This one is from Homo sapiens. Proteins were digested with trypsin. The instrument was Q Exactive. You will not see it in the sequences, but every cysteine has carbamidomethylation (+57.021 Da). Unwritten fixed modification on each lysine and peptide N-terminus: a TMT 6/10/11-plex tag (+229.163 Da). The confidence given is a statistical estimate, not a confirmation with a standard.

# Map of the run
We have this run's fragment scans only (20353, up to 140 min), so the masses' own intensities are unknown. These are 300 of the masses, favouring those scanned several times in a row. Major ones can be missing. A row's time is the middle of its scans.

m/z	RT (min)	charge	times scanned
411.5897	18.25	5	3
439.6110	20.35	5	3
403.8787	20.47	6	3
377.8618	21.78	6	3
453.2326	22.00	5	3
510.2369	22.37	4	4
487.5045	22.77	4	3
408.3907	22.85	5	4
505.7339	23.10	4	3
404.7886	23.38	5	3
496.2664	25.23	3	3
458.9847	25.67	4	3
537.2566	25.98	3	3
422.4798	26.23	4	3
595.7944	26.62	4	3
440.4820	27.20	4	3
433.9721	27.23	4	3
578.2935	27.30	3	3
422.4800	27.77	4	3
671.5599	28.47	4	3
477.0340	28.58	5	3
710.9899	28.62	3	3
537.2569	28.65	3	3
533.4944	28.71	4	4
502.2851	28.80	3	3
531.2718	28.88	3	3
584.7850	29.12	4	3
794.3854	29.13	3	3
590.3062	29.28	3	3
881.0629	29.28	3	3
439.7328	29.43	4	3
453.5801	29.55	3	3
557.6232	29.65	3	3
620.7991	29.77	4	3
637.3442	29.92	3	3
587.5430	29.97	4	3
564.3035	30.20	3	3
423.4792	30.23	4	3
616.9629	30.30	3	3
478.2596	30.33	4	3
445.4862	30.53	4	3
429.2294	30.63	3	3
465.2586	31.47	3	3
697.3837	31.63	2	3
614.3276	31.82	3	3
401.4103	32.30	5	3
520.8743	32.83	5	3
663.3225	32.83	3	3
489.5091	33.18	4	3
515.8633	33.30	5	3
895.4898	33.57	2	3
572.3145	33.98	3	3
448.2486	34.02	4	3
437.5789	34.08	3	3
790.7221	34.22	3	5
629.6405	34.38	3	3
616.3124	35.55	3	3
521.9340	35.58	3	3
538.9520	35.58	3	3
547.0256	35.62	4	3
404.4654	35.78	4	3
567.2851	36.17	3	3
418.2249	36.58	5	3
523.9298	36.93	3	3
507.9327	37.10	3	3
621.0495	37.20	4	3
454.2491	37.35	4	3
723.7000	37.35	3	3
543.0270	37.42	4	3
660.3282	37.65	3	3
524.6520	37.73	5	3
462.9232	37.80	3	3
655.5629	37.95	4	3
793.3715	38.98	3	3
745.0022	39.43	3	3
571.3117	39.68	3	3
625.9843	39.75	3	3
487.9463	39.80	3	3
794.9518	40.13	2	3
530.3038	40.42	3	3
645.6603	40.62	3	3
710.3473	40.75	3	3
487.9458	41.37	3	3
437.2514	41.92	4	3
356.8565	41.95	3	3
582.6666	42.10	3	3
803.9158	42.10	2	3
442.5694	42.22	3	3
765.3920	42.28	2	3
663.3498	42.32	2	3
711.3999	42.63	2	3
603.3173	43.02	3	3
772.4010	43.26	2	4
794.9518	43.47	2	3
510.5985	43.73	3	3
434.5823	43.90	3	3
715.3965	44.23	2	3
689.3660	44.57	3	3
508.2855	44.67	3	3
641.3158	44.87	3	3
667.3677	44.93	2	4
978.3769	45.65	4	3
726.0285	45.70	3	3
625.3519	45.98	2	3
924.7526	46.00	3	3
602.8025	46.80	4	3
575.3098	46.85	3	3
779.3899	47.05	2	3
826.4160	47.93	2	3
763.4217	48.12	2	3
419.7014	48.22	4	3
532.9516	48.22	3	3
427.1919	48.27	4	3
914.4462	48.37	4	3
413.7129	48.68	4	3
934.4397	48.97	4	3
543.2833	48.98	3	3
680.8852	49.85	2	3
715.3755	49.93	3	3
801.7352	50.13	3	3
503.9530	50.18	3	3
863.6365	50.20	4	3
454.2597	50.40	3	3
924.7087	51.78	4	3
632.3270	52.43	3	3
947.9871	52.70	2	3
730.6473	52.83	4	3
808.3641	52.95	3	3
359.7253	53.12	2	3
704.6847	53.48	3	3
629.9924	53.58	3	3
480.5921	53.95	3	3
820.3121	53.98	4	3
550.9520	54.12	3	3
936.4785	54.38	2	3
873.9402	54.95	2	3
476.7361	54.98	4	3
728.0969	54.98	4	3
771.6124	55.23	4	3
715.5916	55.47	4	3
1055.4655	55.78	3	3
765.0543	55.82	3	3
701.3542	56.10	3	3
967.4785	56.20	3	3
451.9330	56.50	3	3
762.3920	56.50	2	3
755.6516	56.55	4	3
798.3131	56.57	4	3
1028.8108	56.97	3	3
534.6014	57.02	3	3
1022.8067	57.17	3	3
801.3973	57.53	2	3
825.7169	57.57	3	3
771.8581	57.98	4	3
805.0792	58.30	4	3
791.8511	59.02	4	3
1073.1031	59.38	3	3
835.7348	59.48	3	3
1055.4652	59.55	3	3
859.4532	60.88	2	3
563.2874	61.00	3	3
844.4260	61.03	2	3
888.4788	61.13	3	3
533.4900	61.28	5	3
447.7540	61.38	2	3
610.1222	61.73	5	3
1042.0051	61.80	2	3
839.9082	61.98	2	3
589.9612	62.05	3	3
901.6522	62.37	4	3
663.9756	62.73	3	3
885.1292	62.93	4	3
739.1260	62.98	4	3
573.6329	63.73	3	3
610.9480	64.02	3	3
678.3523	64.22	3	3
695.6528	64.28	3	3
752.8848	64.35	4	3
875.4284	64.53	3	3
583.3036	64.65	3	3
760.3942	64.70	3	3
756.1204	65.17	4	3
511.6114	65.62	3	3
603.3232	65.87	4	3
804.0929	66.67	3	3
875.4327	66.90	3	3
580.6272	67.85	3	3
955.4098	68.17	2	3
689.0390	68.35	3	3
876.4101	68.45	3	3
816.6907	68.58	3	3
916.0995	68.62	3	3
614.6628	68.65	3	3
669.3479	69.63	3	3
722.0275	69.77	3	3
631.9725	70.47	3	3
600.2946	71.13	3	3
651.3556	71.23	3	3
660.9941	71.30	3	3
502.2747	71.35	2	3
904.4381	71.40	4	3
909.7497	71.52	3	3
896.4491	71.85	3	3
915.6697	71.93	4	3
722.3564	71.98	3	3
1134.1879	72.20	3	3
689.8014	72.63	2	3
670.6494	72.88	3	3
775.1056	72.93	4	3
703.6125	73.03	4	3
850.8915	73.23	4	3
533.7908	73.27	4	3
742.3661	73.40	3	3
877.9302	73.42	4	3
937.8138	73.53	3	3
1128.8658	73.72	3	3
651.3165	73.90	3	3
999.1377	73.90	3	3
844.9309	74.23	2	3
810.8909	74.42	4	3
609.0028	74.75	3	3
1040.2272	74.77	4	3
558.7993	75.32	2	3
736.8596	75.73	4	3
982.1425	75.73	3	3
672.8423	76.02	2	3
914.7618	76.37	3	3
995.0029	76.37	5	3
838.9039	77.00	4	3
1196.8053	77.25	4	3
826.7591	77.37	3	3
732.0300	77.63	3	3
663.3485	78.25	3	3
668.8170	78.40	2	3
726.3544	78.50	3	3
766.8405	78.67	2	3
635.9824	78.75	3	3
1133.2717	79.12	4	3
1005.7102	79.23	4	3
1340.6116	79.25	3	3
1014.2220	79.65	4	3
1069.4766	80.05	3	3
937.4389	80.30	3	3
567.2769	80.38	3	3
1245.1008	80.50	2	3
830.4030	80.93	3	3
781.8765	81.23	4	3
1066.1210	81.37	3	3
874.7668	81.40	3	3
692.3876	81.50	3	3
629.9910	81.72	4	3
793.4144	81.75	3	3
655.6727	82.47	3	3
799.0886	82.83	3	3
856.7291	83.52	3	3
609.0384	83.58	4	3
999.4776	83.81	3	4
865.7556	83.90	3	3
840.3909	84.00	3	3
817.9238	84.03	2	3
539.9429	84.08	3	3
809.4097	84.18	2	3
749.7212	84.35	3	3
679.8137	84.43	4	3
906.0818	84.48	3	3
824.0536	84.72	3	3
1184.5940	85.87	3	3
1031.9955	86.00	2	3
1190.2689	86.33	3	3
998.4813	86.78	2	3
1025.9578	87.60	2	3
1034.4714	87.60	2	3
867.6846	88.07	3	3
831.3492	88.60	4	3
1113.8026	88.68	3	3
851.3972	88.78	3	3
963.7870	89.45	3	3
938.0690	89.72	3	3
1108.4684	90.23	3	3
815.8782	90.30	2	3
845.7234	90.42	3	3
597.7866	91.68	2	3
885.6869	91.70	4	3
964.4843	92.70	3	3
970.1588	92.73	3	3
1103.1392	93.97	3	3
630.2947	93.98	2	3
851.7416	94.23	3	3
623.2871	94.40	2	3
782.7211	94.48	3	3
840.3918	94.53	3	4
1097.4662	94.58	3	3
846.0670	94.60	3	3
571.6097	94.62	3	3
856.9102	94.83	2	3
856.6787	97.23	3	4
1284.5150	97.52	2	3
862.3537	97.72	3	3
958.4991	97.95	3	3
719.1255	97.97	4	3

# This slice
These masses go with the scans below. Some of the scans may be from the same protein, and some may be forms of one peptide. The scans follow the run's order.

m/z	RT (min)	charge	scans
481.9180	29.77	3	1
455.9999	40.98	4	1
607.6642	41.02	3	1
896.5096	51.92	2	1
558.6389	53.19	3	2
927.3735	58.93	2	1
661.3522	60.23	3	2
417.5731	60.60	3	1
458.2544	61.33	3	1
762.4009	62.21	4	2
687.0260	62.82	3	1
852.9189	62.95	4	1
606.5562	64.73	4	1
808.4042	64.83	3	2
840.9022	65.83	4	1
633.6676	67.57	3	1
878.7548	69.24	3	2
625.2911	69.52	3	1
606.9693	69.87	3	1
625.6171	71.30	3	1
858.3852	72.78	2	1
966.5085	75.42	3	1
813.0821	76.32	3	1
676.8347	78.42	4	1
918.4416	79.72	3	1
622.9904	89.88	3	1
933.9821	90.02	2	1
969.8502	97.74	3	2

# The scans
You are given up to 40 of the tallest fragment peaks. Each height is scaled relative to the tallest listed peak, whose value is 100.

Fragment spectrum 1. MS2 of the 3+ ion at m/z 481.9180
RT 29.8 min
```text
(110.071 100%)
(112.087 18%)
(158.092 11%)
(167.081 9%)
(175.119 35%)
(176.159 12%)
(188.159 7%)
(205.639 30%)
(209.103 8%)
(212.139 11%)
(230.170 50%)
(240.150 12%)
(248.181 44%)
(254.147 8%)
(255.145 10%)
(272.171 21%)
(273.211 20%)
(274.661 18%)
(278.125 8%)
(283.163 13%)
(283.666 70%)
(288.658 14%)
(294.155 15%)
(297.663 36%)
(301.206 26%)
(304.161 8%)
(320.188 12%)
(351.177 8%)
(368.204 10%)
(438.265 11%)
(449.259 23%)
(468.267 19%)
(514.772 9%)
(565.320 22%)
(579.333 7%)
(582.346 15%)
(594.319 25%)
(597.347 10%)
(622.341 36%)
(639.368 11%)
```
Shortlist: {"AHS[+79.9663]SLGPGRPR": 0.75, "AHSS[+79.9663]LGPGRPR": 0.25}
These differ only in where the modification sits.
Peak annotations (best match):
y1 +R: 175.119
y2 +P: 272.171
y5 +PGR: 582.346
y6 +G: 639.368
y6++: 320.188
b1 +A: 301.206
b2 +H: 438.265
y1-NH3: 158.092
y2-NH3: 255.145
y4-NH3: 468.267
y5-NH3: 565.320
y5-NH3++: 283.163
y6-NH3: 622.341
b3-H3PO4++: 254.147
b4-H3PO4: 594.319
b4-H3PO4++: 297.663
a1: 273.211
precursor-H3PO4+++: 449.259
int. GPGR: 368.204
Imm-H: 110.071
Imm-R-NH3: 112.087
whole tag: 230.170

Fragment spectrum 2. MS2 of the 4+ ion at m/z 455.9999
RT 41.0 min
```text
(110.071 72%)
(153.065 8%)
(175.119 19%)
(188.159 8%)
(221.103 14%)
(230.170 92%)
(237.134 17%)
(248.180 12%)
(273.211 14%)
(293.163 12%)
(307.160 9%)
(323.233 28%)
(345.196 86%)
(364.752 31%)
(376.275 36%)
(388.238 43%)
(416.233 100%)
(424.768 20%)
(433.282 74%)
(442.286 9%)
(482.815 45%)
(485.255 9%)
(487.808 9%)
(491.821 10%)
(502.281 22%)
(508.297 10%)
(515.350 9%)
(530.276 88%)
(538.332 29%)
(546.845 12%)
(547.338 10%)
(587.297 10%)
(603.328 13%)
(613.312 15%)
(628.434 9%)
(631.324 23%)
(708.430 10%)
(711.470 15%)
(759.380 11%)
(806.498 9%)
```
Shortlist: {"DANTQVHT[+79.9663]LRK": 0.99}
Peak annotations:
y1 +K: 376.275
y3++ +LR: 323.233
b1 +D: 345.196
b2 +A: 416.233
b3 +N: 530.276
b4 +T: 631.324
b5 +Q: 759.380
y2-NH3: 515.350
y3-NH3: 628.434
y4-H3PO4++: 364.752
y5-H3PO4++: 433.282
y6-H3PO4++: 482.815
y7-H3PO4++: 546.845
b4-H2O: 613.312
a2: 388.238
a3: 502.281
a4: 603.328
int. VH: 237.134
Imm-H: 110.071
whole tag: 230.170

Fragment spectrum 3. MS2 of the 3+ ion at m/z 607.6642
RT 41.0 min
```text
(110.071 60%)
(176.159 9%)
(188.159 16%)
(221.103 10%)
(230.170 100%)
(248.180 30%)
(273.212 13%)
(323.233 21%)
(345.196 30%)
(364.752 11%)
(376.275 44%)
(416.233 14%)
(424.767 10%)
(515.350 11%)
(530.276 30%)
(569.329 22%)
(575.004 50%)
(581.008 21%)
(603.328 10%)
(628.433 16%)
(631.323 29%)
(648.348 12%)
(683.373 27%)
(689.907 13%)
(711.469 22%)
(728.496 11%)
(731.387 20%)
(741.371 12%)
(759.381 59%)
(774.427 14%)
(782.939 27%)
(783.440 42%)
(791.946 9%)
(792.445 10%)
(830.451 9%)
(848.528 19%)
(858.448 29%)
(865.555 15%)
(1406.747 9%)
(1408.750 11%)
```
The same neutral mass as scan 2, in a different charge state and at about the same time. Shared peaks include scan 2's b1, b2, b3, b4, b5, y1 and y3++.
Shortlist: {"DANTQVHT[+79.9663]LRK": 0.99}
Peak annotations:
y1 +K: 376.275
y3++ +LR: 323.233
b1 +D: 345.196
b2 +A: 416.233
b3 +N: 530.276
b4 +T: 631.323
b5 +Q: 759.381
b6 +V: 858.448
y2-NH3: 515.350
y3-NH3: 628.433
y4-H3PO4: 728.496
y4-H3PO4++: 364.752
y5-H3PO4: 865.555
y10-H3PO4++: 689.907
b5-H2O: 741.371
a4: 603.328
a5: 731.387
a6: 830.451
precursor-H3PO4+++: 575.004
Imm-H: 110.071
whole tag: 230.170

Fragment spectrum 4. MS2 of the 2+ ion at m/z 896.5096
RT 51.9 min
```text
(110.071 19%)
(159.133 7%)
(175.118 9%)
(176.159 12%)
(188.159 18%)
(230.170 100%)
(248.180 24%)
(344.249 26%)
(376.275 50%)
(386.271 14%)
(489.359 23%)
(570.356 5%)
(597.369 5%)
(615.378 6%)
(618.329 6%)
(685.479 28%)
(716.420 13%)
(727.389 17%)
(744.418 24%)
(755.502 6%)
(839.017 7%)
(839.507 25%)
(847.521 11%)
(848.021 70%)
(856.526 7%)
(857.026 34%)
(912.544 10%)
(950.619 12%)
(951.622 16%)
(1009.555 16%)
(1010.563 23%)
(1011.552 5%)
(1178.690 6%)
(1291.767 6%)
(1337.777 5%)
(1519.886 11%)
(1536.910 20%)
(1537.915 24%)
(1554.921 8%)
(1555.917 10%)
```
Shortlist: {"RQTEPVS[+79.9663]PVLK": 0.99}
Peak annotations:
y1 +K: 376.275
y2 +L: 489.359
y4 +PV: 685.479
b1 +R: 386.271
b3 +QT: 615.378
b4 +E: 744.418
y7-H3PO4: 950.619
b3-H2O: 597.369
b4-NH3: 727.389
b7-H3PO4: 1009.555
a4: 716.420
precursor-H3PO4++: 847.521
whole tag: 230.170

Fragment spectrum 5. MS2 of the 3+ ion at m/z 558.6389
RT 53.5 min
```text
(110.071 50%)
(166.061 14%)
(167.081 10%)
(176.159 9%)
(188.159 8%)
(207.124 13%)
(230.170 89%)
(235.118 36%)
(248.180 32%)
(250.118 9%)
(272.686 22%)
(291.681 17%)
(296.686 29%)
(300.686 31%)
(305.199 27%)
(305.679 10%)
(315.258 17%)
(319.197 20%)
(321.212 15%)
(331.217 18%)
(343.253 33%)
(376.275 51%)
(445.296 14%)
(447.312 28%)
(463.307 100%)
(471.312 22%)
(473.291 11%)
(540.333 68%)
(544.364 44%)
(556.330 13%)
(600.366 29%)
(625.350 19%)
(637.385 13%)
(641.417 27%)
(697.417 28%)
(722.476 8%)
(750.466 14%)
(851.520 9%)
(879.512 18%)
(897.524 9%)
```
Shortlist: {"LQS[+79.9663]PLEPHSK": 0.99}
Peak annotations:
y1 +K: 376.275
y2 +S: 463.307
y3 +H: 600.366
y3++: 300.686
y4 +P: 697.417
b1 +L: 343.253
b2 +Q: 471.312
y2-H2O: 445.296
y3-H2O++: 291.681
b3-H3PO4: 540.333
b4-H3PO4: 637.385
b5-H3PO4: 750.466
b6-H3PO4: 879.512
a1: 315.258
int. PH-CO: 207.124
int. PH: 235.118
Imm-H: 110.071
whole tag: 230.170

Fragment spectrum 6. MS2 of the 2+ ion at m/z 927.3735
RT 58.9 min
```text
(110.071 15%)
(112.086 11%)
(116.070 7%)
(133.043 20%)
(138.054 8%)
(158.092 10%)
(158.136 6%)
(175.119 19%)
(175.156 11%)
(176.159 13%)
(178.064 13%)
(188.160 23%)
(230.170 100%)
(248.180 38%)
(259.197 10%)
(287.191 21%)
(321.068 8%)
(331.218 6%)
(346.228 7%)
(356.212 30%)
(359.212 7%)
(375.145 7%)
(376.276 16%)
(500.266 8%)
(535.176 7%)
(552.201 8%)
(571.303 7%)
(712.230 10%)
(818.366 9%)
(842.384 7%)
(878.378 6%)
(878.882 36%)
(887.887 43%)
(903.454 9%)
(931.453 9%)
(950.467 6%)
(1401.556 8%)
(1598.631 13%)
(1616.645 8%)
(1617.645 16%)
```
Shortlist: {"GS[+79.9663]GSACSLLCCCGR": 0.70, "GSGS[+79.9663]ACSLLCCCGR": 0.25, "GSGSACS[+79.9663]LLCCCGR": 0.05}
These differ only in where the modification sits.
Peak annotations (best match):
y1 +R: 175.119
y4 +CCG: 552.201
y5 +C: 712.230
b1 +G: 287.191
y1-NH3: 158.092
y3-NH3: 375.145
y4-NH3: 535.176
b2-H3PO4: 356.212
b4-H3PO4: 500.266
b5-H3PO4: 571.303
b7-H3PO4: 818.366
b8-H3PO4: 931.453
a1: 259.197
precursor-H3PO4++: 878.378
Imm-R-NH3: 112.086
Imm-C(cam): 133.043
whole tag: 230.170

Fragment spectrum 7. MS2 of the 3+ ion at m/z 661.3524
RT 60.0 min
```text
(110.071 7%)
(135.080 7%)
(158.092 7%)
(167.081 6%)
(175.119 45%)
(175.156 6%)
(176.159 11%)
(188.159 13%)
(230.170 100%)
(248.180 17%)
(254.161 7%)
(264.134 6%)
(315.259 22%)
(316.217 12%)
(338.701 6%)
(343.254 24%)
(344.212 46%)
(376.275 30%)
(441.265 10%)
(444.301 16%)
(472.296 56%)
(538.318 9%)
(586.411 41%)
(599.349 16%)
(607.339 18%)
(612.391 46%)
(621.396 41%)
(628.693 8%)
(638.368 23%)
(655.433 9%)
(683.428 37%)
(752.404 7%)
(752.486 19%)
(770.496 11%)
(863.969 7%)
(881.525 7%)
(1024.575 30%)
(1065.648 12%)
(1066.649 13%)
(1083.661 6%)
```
Shortlist: {"NPPS[+79.9663]PRPSQLPVLDR": 0.99}
Peak annotations:
y1 +R: 175.119
y5: 599.349
y9: 1024.575
b1 +N: 344.212
b2 +P: 441.265
b3 +P: 538.318
y1-NH3: 158.092
b4-H3PO4: 607.339
a1: 316.217
precursor-H3PO4+++: 628.693
whole tag: 230.170

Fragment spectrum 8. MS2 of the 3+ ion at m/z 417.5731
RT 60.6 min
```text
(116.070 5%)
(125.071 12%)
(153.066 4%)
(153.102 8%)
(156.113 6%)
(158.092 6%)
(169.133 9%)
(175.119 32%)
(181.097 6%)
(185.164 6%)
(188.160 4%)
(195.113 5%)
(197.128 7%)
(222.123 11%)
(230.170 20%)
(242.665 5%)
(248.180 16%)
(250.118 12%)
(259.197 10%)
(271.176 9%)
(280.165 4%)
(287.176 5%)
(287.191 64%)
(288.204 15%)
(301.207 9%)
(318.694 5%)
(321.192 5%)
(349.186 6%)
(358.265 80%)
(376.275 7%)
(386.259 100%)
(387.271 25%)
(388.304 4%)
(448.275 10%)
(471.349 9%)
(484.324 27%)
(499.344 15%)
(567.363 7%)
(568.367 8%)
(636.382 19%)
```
Shortlist: {"GVIST[+79.9663]PVIR": 0.85, "GVIS[+79.9663]TPVIR": 0.15}
These differ only in where the modification sits.
Peak annotations (best match):
y1 +R: 175.119
y2 +I: 288.204
y3 +V: 387.271
y4 +P: 484.324
y4++: 242.665
b1 +G: 287.191
b2 +V: 386.259
b3 +I: 499.344
y1-NH3: 158.092
y2-NH3: 271.176
y5-H3PO4: 567.363
b4-H2O: 568.367
a1: 259.197
a2: 358.265
a3: 471.349
int. PV-CO: 169.133
int. PV: 197.128
whole tag: 230.170

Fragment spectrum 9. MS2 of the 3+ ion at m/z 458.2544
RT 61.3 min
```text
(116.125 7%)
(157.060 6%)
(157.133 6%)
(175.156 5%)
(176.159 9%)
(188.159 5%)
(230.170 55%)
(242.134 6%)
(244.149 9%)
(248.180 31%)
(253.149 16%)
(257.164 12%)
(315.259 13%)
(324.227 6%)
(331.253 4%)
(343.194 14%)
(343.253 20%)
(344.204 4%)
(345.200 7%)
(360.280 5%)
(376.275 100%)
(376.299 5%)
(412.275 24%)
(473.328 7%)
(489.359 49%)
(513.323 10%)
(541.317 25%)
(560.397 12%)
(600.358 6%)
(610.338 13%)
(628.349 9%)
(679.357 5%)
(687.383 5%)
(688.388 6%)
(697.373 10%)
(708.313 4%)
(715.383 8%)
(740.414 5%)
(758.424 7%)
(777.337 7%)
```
Shortlist: {"LS[+79.9663]ESSALK": 0.98}
Peak annotations:
y1 +K: 376.275
y2 +L: 489.359
y3 +A: 560.397
b1 +L: 343.253
b2-H3PO4: 412.275
b3-H3PO4: 541.317
b4-H3PO4: 628.349
b4-H2O: 708.313
b5-H3PO4: 715.383
a1: 315.259
whole tag: 230.170

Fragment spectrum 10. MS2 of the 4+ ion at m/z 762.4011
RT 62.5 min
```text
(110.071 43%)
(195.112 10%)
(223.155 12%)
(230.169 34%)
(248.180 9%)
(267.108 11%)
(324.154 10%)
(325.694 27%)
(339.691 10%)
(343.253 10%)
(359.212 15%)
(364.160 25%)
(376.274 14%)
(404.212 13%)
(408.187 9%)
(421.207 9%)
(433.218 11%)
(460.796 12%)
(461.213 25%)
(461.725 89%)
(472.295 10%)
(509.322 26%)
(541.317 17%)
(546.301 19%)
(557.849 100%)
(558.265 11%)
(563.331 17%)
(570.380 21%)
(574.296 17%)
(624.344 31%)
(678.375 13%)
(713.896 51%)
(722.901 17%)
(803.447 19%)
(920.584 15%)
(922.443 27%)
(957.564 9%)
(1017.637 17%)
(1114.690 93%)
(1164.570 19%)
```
Shortlist: {"ELS[+79.9663]HEDLEPPPEHIPPPPRPPK": 0.99}
Peak annotations:
y1 +K: 376.274
y3 +PP: 570.380
y6 +PPR: 920.584
y6++: 460.796
y7 +P: 1017.637
y7++: 509.322
y8 +P: 1114.690
y8++: 557.849
y13+++: 563.331
b1 +E: 359.212
b2 +L: 472.295
b3-H3PO4: 541.317
b4-H3PO4: 678.375
b4-H3PO4++: 339.691
b5-H3PO4++: 404.212
b6-H3PO4: 922.443
b6-H3PO4++: 461.725
b8-H3PO4: 1164.570
int. PP: 195.112
int. HE: 267.108
int. EPP: 324.154
int. PEH: 364.160
int. EPPP: 421.207
int. PPEH: 461.213
int. PPPEH: 558.265
int. PPEHI: 574.296
Imm-H: 110.071
whole tag: 230.169

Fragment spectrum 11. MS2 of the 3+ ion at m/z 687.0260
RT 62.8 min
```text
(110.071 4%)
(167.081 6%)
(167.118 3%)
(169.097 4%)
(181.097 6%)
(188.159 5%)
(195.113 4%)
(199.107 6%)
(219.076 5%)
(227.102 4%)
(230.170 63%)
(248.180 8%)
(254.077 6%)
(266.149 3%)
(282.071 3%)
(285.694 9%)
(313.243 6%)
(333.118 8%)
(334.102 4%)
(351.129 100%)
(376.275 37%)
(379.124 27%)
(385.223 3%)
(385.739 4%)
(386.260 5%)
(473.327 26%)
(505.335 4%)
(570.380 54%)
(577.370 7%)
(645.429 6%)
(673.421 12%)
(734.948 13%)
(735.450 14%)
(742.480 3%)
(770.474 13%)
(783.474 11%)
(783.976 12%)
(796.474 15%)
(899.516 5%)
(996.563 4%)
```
Shortlist: {"VTRSPPETAAPVEDMAR isolated at M+3": 0.25}
Peak annotations:
b4: 673.421
b5 +P: 770.474
b5++: 385.739
b7 +PE: 996.563
a4: 645.429
a5: 742.480
whole tag: 230.170

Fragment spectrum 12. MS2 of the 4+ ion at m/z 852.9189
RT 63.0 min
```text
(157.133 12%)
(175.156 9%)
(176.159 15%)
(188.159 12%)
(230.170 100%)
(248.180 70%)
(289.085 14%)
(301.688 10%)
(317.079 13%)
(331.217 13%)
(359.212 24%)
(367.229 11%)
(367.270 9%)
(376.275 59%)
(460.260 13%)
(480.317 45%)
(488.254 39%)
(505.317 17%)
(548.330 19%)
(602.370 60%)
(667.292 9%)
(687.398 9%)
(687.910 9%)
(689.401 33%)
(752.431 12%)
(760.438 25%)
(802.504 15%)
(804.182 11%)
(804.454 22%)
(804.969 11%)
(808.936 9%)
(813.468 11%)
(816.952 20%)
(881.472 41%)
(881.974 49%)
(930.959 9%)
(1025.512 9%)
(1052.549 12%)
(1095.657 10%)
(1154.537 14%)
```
Shortlist: not identified

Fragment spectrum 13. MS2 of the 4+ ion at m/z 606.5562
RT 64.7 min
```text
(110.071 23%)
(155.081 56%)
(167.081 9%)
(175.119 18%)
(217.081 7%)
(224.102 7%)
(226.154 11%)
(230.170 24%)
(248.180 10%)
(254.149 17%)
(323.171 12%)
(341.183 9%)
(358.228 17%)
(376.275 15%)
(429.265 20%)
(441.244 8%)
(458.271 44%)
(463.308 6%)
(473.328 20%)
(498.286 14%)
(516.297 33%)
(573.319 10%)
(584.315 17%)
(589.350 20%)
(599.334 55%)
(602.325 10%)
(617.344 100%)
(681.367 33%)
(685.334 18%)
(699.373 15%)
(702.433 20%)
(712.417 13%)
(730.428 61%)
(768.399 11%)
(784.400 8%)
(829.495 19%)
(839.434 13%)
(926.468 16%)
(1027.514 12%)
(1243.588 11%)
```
Shortlist: {"GAASTLVPGVSETSAS[+79.9663]PGSPSVR": 0.85, "GAASTLVPGVSETSASPGS[+79.9663]PSVR": 0.15}
These differ only in where the modification sits.
Peak annotations (best match):
y1 +R: 175.119
y4 +PSV: 458.271
y6 +GS: 602.325
y7 +P: 699.373
b2 +GA: 358.228
b3 +A: 429.265
b4 +S: 516.297
b5 +T: 617.344
b6 +L: 730.428
b7 +V: 829.495
y4-NH3: 441.244
y6-H2O: 584.315
y7-H2O: 681.367
y8-H3PO4: 768.399
y9-H3PO4: 839.434
y10-H3PO4: 926.468
y11-H3PO4: 1027.514
y13-H3PO4: 1243.588
b4-H2O: 498.286
b5-H2O: 599.334
b6-H2O: 712.417
a5: 589.350
a6: 702.433
int. PG: 155.081
int. SE: 217.081
int. VPG: 254.149
int. PGVS: 341.183
whole tag: 230.170

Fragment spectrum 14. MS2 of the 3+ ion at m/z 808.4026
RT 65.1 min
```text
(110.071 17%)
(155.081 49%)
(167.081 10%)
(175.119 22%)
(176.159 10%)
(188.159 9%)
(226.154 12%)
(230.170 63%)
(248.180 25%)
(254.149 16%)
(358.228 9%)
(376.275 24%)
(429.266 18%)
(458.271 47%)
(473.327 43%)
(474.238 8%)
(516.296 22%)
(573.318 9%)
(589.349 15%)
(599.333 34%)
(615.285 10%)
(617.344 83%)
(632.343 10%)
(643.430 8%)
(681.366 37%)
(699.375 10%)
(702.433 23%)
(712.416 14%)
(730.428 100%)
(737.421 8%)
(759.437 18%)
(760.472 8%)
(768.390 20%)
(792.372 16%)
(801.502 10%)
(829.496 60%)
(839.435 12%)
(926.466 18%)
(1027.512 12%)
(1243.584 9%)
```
The same neutral mass as scan 13, at another charge and at about the same time. A modification may sit on another residue here, which would move the fragments between the two sites. Shared peaks include scan 13's b2, b3, b4, b5, b6, b7, y1 and y4.
Shortlist: {"GAASTLVPGVSETSASPGS[+79.9663]PSVR": 0.80, "GAASTLVPGVSETSAS[+79.9663]PGSPSVR": 0.15}
These differ only in where the modification sits.
Peak annotations (best match):
y1 +R: 175.119
y4 +PSV: 458.271
b2 +GA: 358.228
b3 +A: 429.266
b4 +S: 516.296
b5 +T: 617.344
b6 +L: 730.428
b7 +V: 829.496
y7-H3PO4: 681.366
y9-H3PO4: 839.435
y10-H3PO4: 926.466
y11-H3PO4: 1027.512
y13-H3PO4: 1243.584
b5-H2O: 599.333
b6-H2O: 712.416
a5: 589.349
a6: 702.433
a7: 801.502
int. PG: 155.081
int. VPG: 254.149
whole tag: 230.170

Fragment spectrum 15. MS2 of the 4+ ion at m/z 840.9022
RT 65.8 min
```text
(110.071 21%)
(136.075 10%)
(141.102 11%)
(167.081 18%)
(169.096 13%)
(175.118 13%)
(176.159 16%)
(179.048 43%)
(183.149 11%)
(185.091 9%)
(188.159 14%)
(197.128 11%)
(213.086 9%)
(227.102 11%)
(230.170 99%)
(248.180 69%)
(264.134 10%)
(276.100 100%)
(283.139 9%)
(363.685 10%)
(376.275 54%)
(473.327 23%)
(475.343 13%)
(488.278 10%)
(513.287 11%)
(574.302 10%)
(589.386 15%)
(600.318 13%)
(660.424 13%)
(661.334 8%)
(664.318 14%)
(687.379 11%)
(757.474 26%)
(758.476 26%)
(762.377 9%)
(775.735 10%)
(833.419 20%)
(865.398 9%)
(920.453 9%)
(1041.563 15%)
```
Shortlist: {"AEGSSTASS[+79.9663]GSQLAEGKGSQMGTVQPIPC": 0.45, "AEGSSTASSGS[+79.9663]QLAEGKGSQMGTVQPIPC": 0.25, "AEGSSTASSGSQLAEGKGS[+79.9663]QMGTVQPIPC": 0.10, "AEGSSTASSGSQLAEGKGSQMGT[+79.9663]VQPIPC": 0.05}
These differ only in where the modification sits.
Peak annotations (best match):
y1 +C: 179.048
y2 +P: 276.100
b4: 574.302
b5 +S: 661.334
b6 +T: 762.377
b7 +A: 833.419
b8 +S: 920.453
whole tag: 230.170

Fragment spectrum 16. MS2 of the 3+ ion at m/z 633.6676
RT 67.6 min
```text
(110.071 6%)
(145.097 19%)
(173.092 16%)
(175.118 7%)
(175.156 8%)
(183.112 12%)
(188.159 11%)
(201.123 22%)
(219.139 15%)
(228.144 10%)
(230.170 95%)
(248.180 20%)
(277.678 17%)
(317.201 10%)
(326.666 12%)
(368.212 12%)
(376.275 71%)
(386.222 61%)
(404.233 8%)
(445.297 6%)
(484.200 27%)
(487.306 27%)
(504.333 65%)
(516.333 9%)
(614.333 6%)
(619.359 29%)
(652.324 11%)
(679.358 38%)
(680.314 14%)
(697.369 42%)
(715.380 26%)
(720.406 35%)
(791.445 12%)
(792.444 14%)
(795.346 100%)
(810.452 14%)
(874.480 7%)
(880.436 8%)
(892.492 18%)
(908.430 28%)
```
Shortlist: {"SS[+79.9663]PVDLVTATDQK": 0.99}
Peak annotations:
y1 +K: 376.275
y2 +Q: 504.333
y3 +D: 619.359
y4 +T: 720.406
y5 +A: 791.445
y6 +T: 892.492
b1 +S: 317.201
b2 +S[+79.9663]: 484.200
b4 +PV: 680.314
b5 +D: 795.346
b6 +L: 908.430
y2-NH3: 487.306
y6-H2O: 874.480
b2-H3PO4: 386.222
b5-H3PO4: 697.369
b6-H3PO4: 810.452
a4: 652.324
a6: 880.436
int. TA-CO: 145.097
int. TA: 173.092
int. VT-H2O: 183.112
int. VT: 201.123
whole tag: 230.170

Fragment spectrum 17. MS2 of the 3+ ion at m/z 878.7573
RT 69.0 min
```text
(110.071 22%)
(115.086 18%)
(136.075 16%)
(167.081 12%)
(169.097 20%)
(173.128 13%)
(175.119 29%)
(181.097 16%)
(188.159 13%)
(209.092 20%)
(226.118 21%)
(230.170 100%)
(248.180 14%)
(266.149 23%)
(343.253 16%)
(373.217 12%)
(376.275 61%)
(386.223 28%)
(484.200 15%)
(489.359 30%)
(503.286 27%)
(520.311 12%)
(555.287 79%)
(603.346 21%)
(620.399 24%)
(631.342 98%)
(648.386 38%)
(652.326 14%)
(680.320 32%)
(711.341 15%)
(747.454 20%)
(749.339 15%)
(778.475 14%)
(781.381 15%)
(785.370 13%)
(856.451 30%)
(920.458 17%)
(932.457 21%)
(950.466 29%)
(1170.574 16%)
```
Shortlist: {"LCQPQSTGSLLGDPAASS[+79.9663]PPGER": 0.75, "LCQPQSTGSLLGDPAAS[+79.9663]SPPGER": 0.15}
These differ only in where the modification sits.
Peak annotations (best match):
y1 +R: 175.119
y3++ +GE: 181.097
y5 +PP: 555.287
b1 +L: 343.253
b2 +C: 503.286
b3 +Q: 631.342
b5 +PQ: 856.451
y7-H3PO4: 711.341
y10-H3PO4: 950.466
b9-H2O: 1170.574
a3: 603.346
whole tag: 230.170

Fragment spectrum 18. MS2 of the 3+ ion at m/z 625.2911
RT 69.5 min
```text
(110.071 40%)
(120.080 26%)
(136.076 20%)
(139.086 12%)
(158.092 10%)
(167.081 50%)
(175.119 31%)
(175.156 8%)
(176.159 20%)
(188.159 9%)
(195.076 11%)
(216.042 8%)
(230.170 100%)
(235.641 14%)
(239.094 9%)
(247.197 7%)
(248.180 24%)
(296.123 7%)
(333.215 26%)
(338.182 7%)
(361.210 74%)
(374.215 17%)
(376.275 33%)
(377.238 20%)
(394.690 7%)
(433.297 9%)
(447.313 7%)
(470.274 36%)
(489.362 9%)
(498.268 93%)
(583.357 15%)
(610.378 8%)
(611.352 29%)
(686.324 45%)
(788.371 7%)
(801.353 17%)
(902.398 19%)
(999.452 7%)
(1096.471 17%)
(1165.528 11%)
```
Shortlist: {"MHLPS[+79.9663]PTDSNFYR": 0.99}
Peak annotations:
y1 +R: 175.119
y2 +Y: 338.182
y5 +SNF: 686.324
y6 +D: 801.353
y7 +T: 902.398
y8 +P: 999.452
b1 +M: 361.210
b2 +H: 498.268
b3 +L: 611.352
y1-NH3: 158.092
y10-H3PO4: 1165.528
a1: 333.215
a2: 470.274
a3: 583.357
Imm-H: 110.071
Imm-F: 120.080
Imm-Y: 136.076
whole tag: 230.170

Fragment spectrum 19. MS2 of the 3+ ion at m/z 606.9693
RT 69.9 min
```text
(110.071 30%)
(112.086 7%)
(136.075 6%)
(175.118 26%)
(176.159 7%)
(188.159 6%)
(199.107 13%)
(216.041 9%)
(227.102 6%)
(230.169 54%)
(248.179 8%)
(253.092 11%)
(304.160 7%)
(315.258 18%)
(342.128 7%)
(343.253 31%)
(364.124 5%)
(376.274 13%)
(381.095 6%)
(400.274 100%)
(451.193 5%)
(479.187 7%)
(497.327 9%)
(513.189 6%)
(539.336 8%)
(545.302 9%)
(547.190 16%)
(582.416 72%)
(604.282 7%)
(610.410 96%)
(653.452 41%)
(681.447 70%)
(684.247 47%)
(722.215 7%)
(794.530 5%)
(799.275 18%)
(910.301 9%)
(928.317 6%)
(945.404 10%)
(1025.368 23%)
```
Shortlist: {"LGPLALPEDHY[+79.9663]ER": 0.99}
Peak annotations:
y1 +R: 175.118
y2 +E: 304.160
y3 +Y[+79.9663]: 547.190
y4 +H: 684.247
y5 +D: 799.275
y6 +E: 928.317
y7 +P: 1025.368
y7++: 513.189
b1 +L: 343.253
b2 +G: 400.274
b3 +P: 497.327
b4 +L: 610.410
b5 +A: 681.447
b6 +L: 794.530
y6-H2O: 910.301
a1: 315.258
a4: 582.416
a5: 653.452
int. PE-CO: 199.107
int. PE: 227.102
int. DH: 253.092
int. PED: 342.128
int. HY[+79.9663]: 381.095
int. PEDH: 479.187
int. PEDHY[+79.9663]: 722.215
Imm-H: 110.071
Imm-R-NH3: 112.086
Imm-Y: 136.075
Imm-Y(ph): 216.041
whole tag: 230.169

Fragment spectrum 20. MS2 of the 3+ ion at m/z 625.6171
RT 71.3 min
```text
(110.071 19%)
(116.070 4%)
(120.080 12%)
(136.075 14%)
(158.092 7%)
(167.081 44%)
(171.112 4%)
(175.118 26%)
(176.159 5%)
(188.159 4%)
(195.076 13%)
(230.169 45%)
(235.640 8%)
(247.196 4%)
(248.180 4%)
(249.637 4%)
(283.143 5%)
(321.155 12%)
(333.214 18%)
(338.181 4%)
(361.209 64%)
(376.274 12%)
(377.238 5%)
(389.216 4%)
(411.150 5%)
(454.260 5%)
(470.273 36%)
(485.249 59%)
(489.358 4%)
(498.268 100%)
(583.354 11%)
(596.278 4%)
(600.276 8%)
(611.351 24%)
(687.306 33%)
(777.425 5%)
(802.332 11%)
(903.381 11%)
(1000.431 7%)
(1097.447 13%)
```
Compared with scan 18, the neutral mass is about 0.98 Da heavier. Recurring here: scan 18's b1, b2, b3, y1 and y2. Moved by the same mass: that scan's y5 to 687.306, y6 to 802.332.
Shortlist: {"MHLPSPT[+79.9663]DSN[+0.9840]FYR": 0.60}
Peak annotations:
y1 +R: 175.118
y2 +Y: 338.181
y3 +F: 485.249
y4 +N[+0.9840]: 600.276
y5 +S: 687.306
y6 +D: 802.332
b1 +M: 361.209
b2 +H: 498.268
b2++: 249.637
b3 +L: 611.351
y1-NH3: 158.092
y2-NH3: 321.155
b5-H2O: 777.425
b5-H2O++: 389.216
a1: 333.214
a2: 470.273
a3: 583.354
Imm-H: 110.071
Imm-F: 120.080
Imm-Y: 136.075
whole tag: 230.169

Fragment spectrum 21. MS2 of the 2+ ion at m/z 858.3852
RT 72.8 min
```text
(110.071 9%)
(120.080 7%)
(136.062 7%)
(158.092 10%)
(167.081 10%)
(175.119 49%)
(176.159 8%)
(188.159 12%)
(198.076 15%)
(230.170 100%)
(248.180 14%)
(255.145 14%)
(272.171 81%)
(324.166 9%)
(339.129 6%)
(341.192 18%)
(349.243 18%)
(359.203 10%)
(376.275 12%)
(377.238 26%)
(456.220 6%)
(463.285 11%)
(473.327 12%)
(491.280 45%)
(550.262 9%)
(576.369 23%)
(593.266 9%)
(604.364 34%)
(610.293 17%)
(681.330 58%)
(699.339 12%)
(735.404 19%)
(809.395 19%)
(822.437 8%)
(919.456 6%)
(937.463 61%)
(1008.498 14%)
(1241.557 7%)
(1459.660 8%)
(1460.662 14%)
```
Shortlist: {"FNLMSDAPGDS[+79.9663]PR": 0.99}
Peak annotations:
y1 +R: 175.119
y2 +P: 272.171
b1 +F: 377.238
b2 +N: 491.280
b3 +L: 604.364
b4 +M: 735.404
b5 +S: 822.437
b6 +D: 937.463
b7 +A: 1008.498
y1-NH3: 158.092
y2-NH3: 255.145
y3-H3PO4: 341.192
y4-H3PO4: 456.220
y6-H3PO4: 610.293
y7-H3PO4: 681.330
y12-H3PO4: 1241.557
b6-H2O: 919.456
a1: 349.243
a2: 463.285
a3: 576.369
precursor-H3PO4++: 809.395
Imm-F: 120.080
whole tag: 230.170

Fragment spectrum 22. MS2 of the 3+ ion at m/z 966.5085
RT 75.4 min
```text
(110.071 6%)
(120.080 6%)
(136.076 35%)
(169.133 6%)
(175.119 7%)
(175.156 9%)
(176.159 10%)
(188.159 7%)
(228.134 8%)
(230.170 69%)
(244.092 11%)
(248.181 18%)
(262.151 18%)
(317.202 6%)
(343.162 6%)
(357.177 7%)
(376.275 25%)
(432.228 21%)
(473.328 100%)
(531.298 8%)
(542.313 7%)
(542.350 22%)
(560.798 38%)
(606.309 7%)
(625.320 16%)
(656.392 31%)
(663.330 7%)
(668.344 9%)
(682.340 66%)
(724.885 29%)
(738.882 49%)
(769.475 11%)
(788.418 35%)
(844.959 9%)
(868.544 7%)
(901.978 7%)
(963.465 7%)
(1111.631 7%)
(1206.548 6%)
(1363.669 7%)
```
Shortlist: {"SDSKEDENLVINEVINS[+79.9663]PK": 0.99}
Peak annotations:
y1 +K: 376.275
y2 +P: 473.328
b1 +S: 317.202
b2 +D: 432.228
b6++: 560.798
b7++ +E: 625.320
b8 +N: 1363.669
b8++: 682.340
b9++ +L: 738.882
b10++ +V: 788.418
b11++ +I: 844.959
b12++ +N: 901.978
y3-H3PO4: 542.350
y4-H3PO4: 656.392
y5-H3PO4: 769.475
y6-H3PO4: 868.544
y8-H3PO4: 1111.631
int. NL: 228.134
int. EN: 244.092
int. NEV: 343.162
int. ENL: 357.177
whole tag: 230.170

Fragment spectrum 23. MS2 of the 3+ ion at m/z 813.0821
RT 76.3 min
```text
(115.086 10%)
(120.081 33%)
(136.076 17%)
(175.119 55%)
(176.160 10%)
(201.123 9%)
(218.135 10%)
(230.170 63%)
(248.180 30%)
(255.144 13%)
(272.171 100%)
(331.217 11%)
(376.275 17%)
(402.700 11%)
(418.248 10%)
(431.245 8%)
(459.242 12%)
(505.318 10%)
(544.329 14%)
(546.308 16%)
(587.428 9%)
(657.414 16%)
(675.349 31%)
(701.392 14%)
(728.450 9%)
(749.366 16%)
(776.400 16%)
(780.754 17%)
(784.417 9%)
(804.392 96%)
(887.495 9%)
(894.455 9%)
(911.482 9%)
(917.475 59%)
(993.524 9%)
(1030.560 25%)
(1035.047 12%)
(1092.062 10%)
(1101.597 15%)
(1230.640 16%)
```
Shortlist: {"TSQEELLAEVVQGQSRT[+79.9663]PR": 0.85, "TSQEELLAEVVQGQS[+79.9663]RTPR": 0.15}
These differ only in where the modification sits.
Peak annotations (best match):
y1 +R: 175.119
y2 +P: 272.171
b1 +T: 331.217
b2 +S: 418.248
b3 +Q: 546.308
b4 +E: 675.349
b5 +E: 804.392
b6 +L: 917.475
b7 +L: 1030.560
b8 +A: 1101.597
b9 +E: 1230.640
y2-NH3: 255.144
y8-H3PO4: 911.482
a5: 776.400
whole tag: 230.170

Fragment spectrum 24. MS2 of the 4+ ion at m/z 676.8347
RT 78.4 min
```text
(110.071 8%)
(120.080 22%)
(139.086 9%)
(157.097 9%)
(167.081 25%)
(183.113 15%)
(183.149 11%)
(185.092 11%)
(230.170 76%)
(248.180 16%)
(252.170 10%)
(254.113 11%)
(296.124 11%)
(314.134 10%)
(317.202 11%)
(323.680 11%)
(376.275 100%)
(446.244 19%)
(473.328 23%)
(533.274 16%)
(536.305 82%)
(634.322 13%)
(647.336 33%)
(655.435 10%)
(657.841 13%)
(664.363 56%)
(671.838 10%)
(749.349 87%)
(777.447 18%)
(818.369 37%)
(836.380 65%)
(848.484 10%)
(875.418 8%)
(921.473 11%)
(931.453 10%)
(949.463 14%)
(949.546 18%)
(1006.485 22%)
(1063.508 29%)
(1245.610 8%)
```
Shortlist: {"SESTDSLGGLS[+79.9663]PSEVTAIQCK": 0.90, "SESTDSLGGLSPS[+79.9663]EVTAIQCK": 0.05}
These differ only in where the modification sits.
Peak annotations (best match):
y1 +K: 376.275
y2 +C: 536.305
y3 +Q: 664.363
y4 +I: 777.447
y5 +A: 848.484
b1 +S: 317.202
b2 +E: 446.244
b3 +S: 533.274
b4 +T: 634.322
b5 +D: 749.349
b6 +S: 836.380
b7 +L: 949.463
b8 +G: 1006.485
b9 +G: 1063.508
y3-NH3: 647.336
b6-H2O: 818.369
b7-H2O: 931.453
b11-H3PO4: 1245.610
a7: 921.473
int. PS-CO: 157.097
int. PS-H2O: 167.081
int. PS: 185.092
int. PSE-H2O: 296.124
int. PSE: 314.134
whole tag: 230.170

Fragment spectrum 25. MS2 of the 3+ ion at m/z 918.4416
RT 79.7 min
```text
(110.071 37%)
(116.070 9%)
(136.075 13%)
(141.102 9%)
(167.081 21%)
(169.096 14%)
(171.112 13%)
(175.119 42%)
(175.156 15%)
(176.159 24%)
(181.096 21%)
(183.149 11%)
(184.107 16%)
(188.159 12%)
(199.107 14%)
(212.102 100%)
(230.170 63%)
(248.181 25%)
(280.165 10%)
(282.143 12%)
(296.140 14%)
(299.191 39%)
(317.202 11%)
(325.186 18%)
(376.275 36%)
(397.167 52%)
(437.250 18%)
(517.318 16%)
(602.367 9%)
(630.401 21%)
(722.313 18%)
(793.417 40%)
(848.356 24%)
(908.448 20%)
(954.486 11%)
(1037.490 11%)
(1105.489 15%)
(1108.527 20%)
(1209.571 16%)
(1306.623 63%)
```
Shortlist: {"S[+79.9663]PPMGSVSAPNLPTAEDNLEYVR": 0.99}
Peak annotations:
y1 +R: 175.119
y3 +YV: 437.250
y6 +NLE: 793.417
y7 +D: 908.448
y8 +E: 1037.490
y9 +A: 1108.527
y10 +T: 1209.571
y11 +P: 1306.623
b1 +S[+79.9663]: 397.167
b4 +PPM: 722.313
b6-H2O: 848.356
b8-H3PO4: 954.486
b9-H2O: 1105.489
int. PNL: 325.186
Imm-Y: 136.075
whole tag: 230.170

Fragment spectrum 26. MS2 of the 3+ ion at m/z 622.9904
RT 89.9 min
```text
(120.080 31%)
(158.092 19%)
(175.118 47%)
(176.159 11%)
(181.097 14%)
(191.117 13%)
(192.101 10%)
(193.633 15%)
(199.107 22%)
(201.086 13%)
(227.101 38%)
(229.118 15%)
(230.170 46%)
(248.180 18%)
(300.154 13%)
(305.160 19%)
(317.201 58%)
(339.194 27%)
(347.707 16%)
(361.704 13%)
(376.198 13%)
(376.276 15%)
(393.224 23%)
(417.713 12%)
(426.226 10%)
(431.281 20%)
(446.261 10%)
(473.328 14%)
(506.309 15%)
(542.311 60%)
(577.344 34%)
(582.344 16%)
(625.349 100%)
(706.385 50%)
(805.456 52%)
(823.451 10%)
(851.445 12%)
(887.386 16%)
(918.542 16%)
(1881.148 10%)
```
Shortlist: {"SPQT[+79.9663]PELVEALAFR": 0.99}
Peak annotations:
y1 +R: 175.118
y3 +AF: 393.224
y4 +L: 506.309
y5 +A: 577.344
y6 +E: 706.385
y7 +V: 805.456
y8 +L: 918.542
b1 +S: 317.201
b3 +PQ: 542.311
y1-NH3: 158.092
y2-NH3: 305.160
y3-NH3: 376.198
b4-H3PO4: 625.349
b6-H3PO4: 851.445
int. PE-CO: 199.107
int. EA: 201.086
int. PE: 227.101
int. VE: 229.118
int. VEA: 300.154
Imm-F: 120.080
whole tag: 230.170

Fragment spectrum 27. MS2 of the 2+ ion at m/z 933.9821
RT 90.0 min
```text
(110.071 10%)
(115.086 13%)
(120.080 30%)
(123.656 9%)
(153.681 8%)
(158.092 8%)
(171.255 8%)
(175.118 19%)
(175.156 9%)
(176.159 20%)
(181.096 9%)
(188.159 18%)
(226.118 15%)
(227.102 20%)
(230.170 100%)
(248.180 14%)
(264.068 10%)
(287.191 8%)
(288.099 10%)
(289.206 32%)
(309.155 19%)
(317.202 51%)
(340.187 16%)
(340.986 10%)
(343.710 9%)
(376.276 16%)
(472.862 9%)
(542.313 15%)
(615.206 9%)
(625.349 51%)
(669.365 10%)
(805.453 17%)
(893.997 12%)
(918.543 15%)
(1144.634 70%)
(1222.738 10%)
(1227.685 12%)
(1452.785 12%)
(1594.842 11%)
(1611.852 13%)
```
The same neutral mass as scan 26, at another charge and at about the same time. Shared peaks include that scan's b1, b3, y1, y7 and y8.
Shortlist: {"SPQT[+79.9663]PELVEALAFR": 0.90}
Peak annotations:
y1 +R: 175.118
y7: 805.453
y8 +L: 918.543
y10 +PE: 1144.634
b1 +S: 317.202
b3 +PQ: 542.313
y1-NH3: 158.092
y13-H3PO4: 1452.785
b4-H3PO4: 625.349
a1: 289.206
int. PQ: 226.118
int. PE: 227.102
int. PEL: 340.187
Imm-F: 120.080
whole tag: 230.170

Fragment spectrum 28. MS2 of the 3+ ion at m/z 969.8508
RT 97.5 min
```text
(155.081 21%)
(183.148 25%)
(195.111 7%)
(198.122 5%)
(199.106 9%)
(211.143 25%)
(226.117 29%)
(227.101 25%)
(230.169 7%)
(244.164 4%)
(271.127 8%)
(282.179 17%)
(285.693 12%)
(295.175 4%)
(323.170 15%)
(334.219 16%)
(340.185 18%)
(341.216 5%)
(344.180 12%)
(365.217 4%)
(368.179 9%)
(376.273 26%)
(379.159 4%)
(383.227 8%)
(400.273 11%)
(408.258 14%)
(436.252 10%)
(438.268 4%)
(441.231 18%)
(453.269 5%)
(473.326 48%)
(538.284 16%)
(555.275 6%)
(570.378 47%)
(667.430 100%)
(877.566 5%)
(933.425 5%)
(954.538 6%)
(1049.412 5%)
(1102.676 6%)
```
Shortlist: {"QT[+79.9663]AQQIVSHVQNKGT[+79.9663]PPPK isolated at M+2": 0.25, "QT[+79.9663]AQQIVS[+79.9663]HVQNKGTPPPK isolated at M+2": 0.20, "QTAQQIVS[+79.9663]HVQNKGT[+79.9663]PPPK isolated at M+2": 0.10}
These differ only in where the modification sits.
Peak annotations (best match):
y1 +K: 376.273
y2 +P: 473.326
y3 +P: 570.378
y3++: 285.693
y4 +P: 667.430
y4++: 334.219
int. PP: 195.111
int. QIV: 341.216
whole tag: 230.169

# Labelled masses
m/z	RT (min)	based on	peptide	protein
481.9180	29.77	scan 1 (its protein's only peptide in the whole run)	AHS[+79.9663]SLGPGRPR (site uncertain)	INPP5E (rests on one peptide)
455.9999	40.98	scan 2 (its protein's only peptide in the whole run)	DANTQVHT[+79.9663]LRK	FMNL2 (rests on one peptide)
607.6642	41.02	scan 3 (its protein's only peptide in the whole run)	DANTQVHT[+79.9663]LRK	FMNL2 (rests on one peptide)
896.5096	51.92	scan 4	RQTEPVS[+79.9663]PVLK	ZZZ3
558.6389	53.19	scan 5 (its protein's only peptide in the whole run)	LQS[+79.9663]PLEPHSK	RGL2 (rests on one peptide)
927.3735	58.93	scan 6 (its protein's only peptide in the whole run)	GS[+79.9663]GSACSLLCCCGR (site uncertain)	MCOLN1 (rests on one peptide)
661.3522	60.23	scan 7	NPPS[+79.9663]PRPSQLPVLDR	SRCAP
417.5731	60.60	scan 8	GVIST[+79.9663]PVIR (site uncertain)	FAM120A
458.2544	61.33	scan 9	LS[+79.9663]ESSALK	WRNIP1
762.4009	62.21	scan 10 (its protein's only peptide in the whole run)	ELS[+79.9663]HEDLEPPPEHIPPPPRPPK	PTPN1 (rests on one peptide)
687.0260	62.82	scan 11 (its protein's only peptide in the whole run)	VTRSPPETAAPVEDMAR isolated at M+3 (only a guess)	BARGIN (or a close relative), if the peptide is right (rests on one peptide)
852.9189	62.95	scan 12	unassigned	-
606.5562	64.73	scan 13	GAASTLVPGVSETSAS[+79.9663]PGSPSVR (site uncertain)	SRCAP
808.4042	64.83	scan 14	GAASTLVPGVSETSASPGS[+79.9663]PSVR (site uncertain)	SRCAP
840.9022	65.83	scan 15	AEGSSTASS[+79.9663]GSQLAEGKGSQMGTVQPIPC (site uncertain)	FAM120A
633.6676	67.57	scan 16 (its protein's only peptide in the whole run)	SS[+79.9663]PVDLVTATDQK	IMPA1 (rests on one peptide)
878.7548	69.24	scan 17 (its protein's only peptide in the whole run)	LCQPQSTGSLLGDPAASS[+79.9663]PPGER (site uncertain)	ELL (rests on one peptide)
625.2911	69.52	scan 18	MHLPS[+79.9663]PTDSNFYR	EGFR
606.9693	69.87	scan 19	LGPLALPEDHY[+79.9663]ER	PCDH1
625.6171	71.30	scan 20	MHLPSPT[+79.9663]DSN[+0.9840]FYR (uncertain)	EGFR, if the peptide is right
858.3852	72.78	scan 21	FNLMSDAPGDS[+79.9663]PR	PCDH1 (or a close relative)
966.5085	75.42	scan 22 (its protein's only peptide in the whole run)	SDSKEDENLVINEVINS[+79.9663]PK	ESCO1 (rests on one peptide)
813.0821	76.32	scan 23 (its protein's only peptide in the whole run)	TSQEELLAEVVQGQSRT[+79.9663]PR (site uncertain)	ZC3H14 (rests on one peptide)
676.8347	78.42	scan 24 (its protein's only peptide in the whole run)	SESTDSLGGLS[+79.9663]PSEVTAIQCK (site uncertain)	MCM3AP (rests on one peptide)
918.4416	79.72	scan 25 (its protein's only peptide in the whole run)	S[+79.9663]PPMGSVSAPNLPTAEDNLEYVR	CRKL (rests on one peptide)
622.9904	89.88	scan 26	SPQT[+79.9663]PELVEALAFR	FAM120A
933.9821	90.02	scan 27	SPQT[+79.9663]PELVEALAFR	FAM120A
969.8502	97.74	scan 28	QT[+79.9663]AQQIVSHVQNKGT[+79.9663]PPPK isolated at M+2 (only a guess)	FAM120A, if the peptide is right

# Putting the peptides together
- Scans 7, 13 and 14: 2 peptides of Helicase SRCAP (SRCAP, Q6ZRS2). These scans cover residues 2772-2794 and 3013-3027 of its 3230 residues.
- Scans 8, 15, 26 and 27: 3 peptides of Constitutive coactivator of PPAR-gamma-like protein 1 (FAM120A, Q9NZB2). These scans cover residues 503-531, 652-665 and 987-995 of its 1118 residues. Scan 28 may belong here too.
- Scans 19 and 21: 2 peptides of Isoform 2 of Protocadherin-1 (PCDH1, Q08174-2). These scans cover residues 939-951 and 1079-1091 of its 1237 residues. 1 of the peptides could also come from a close relative.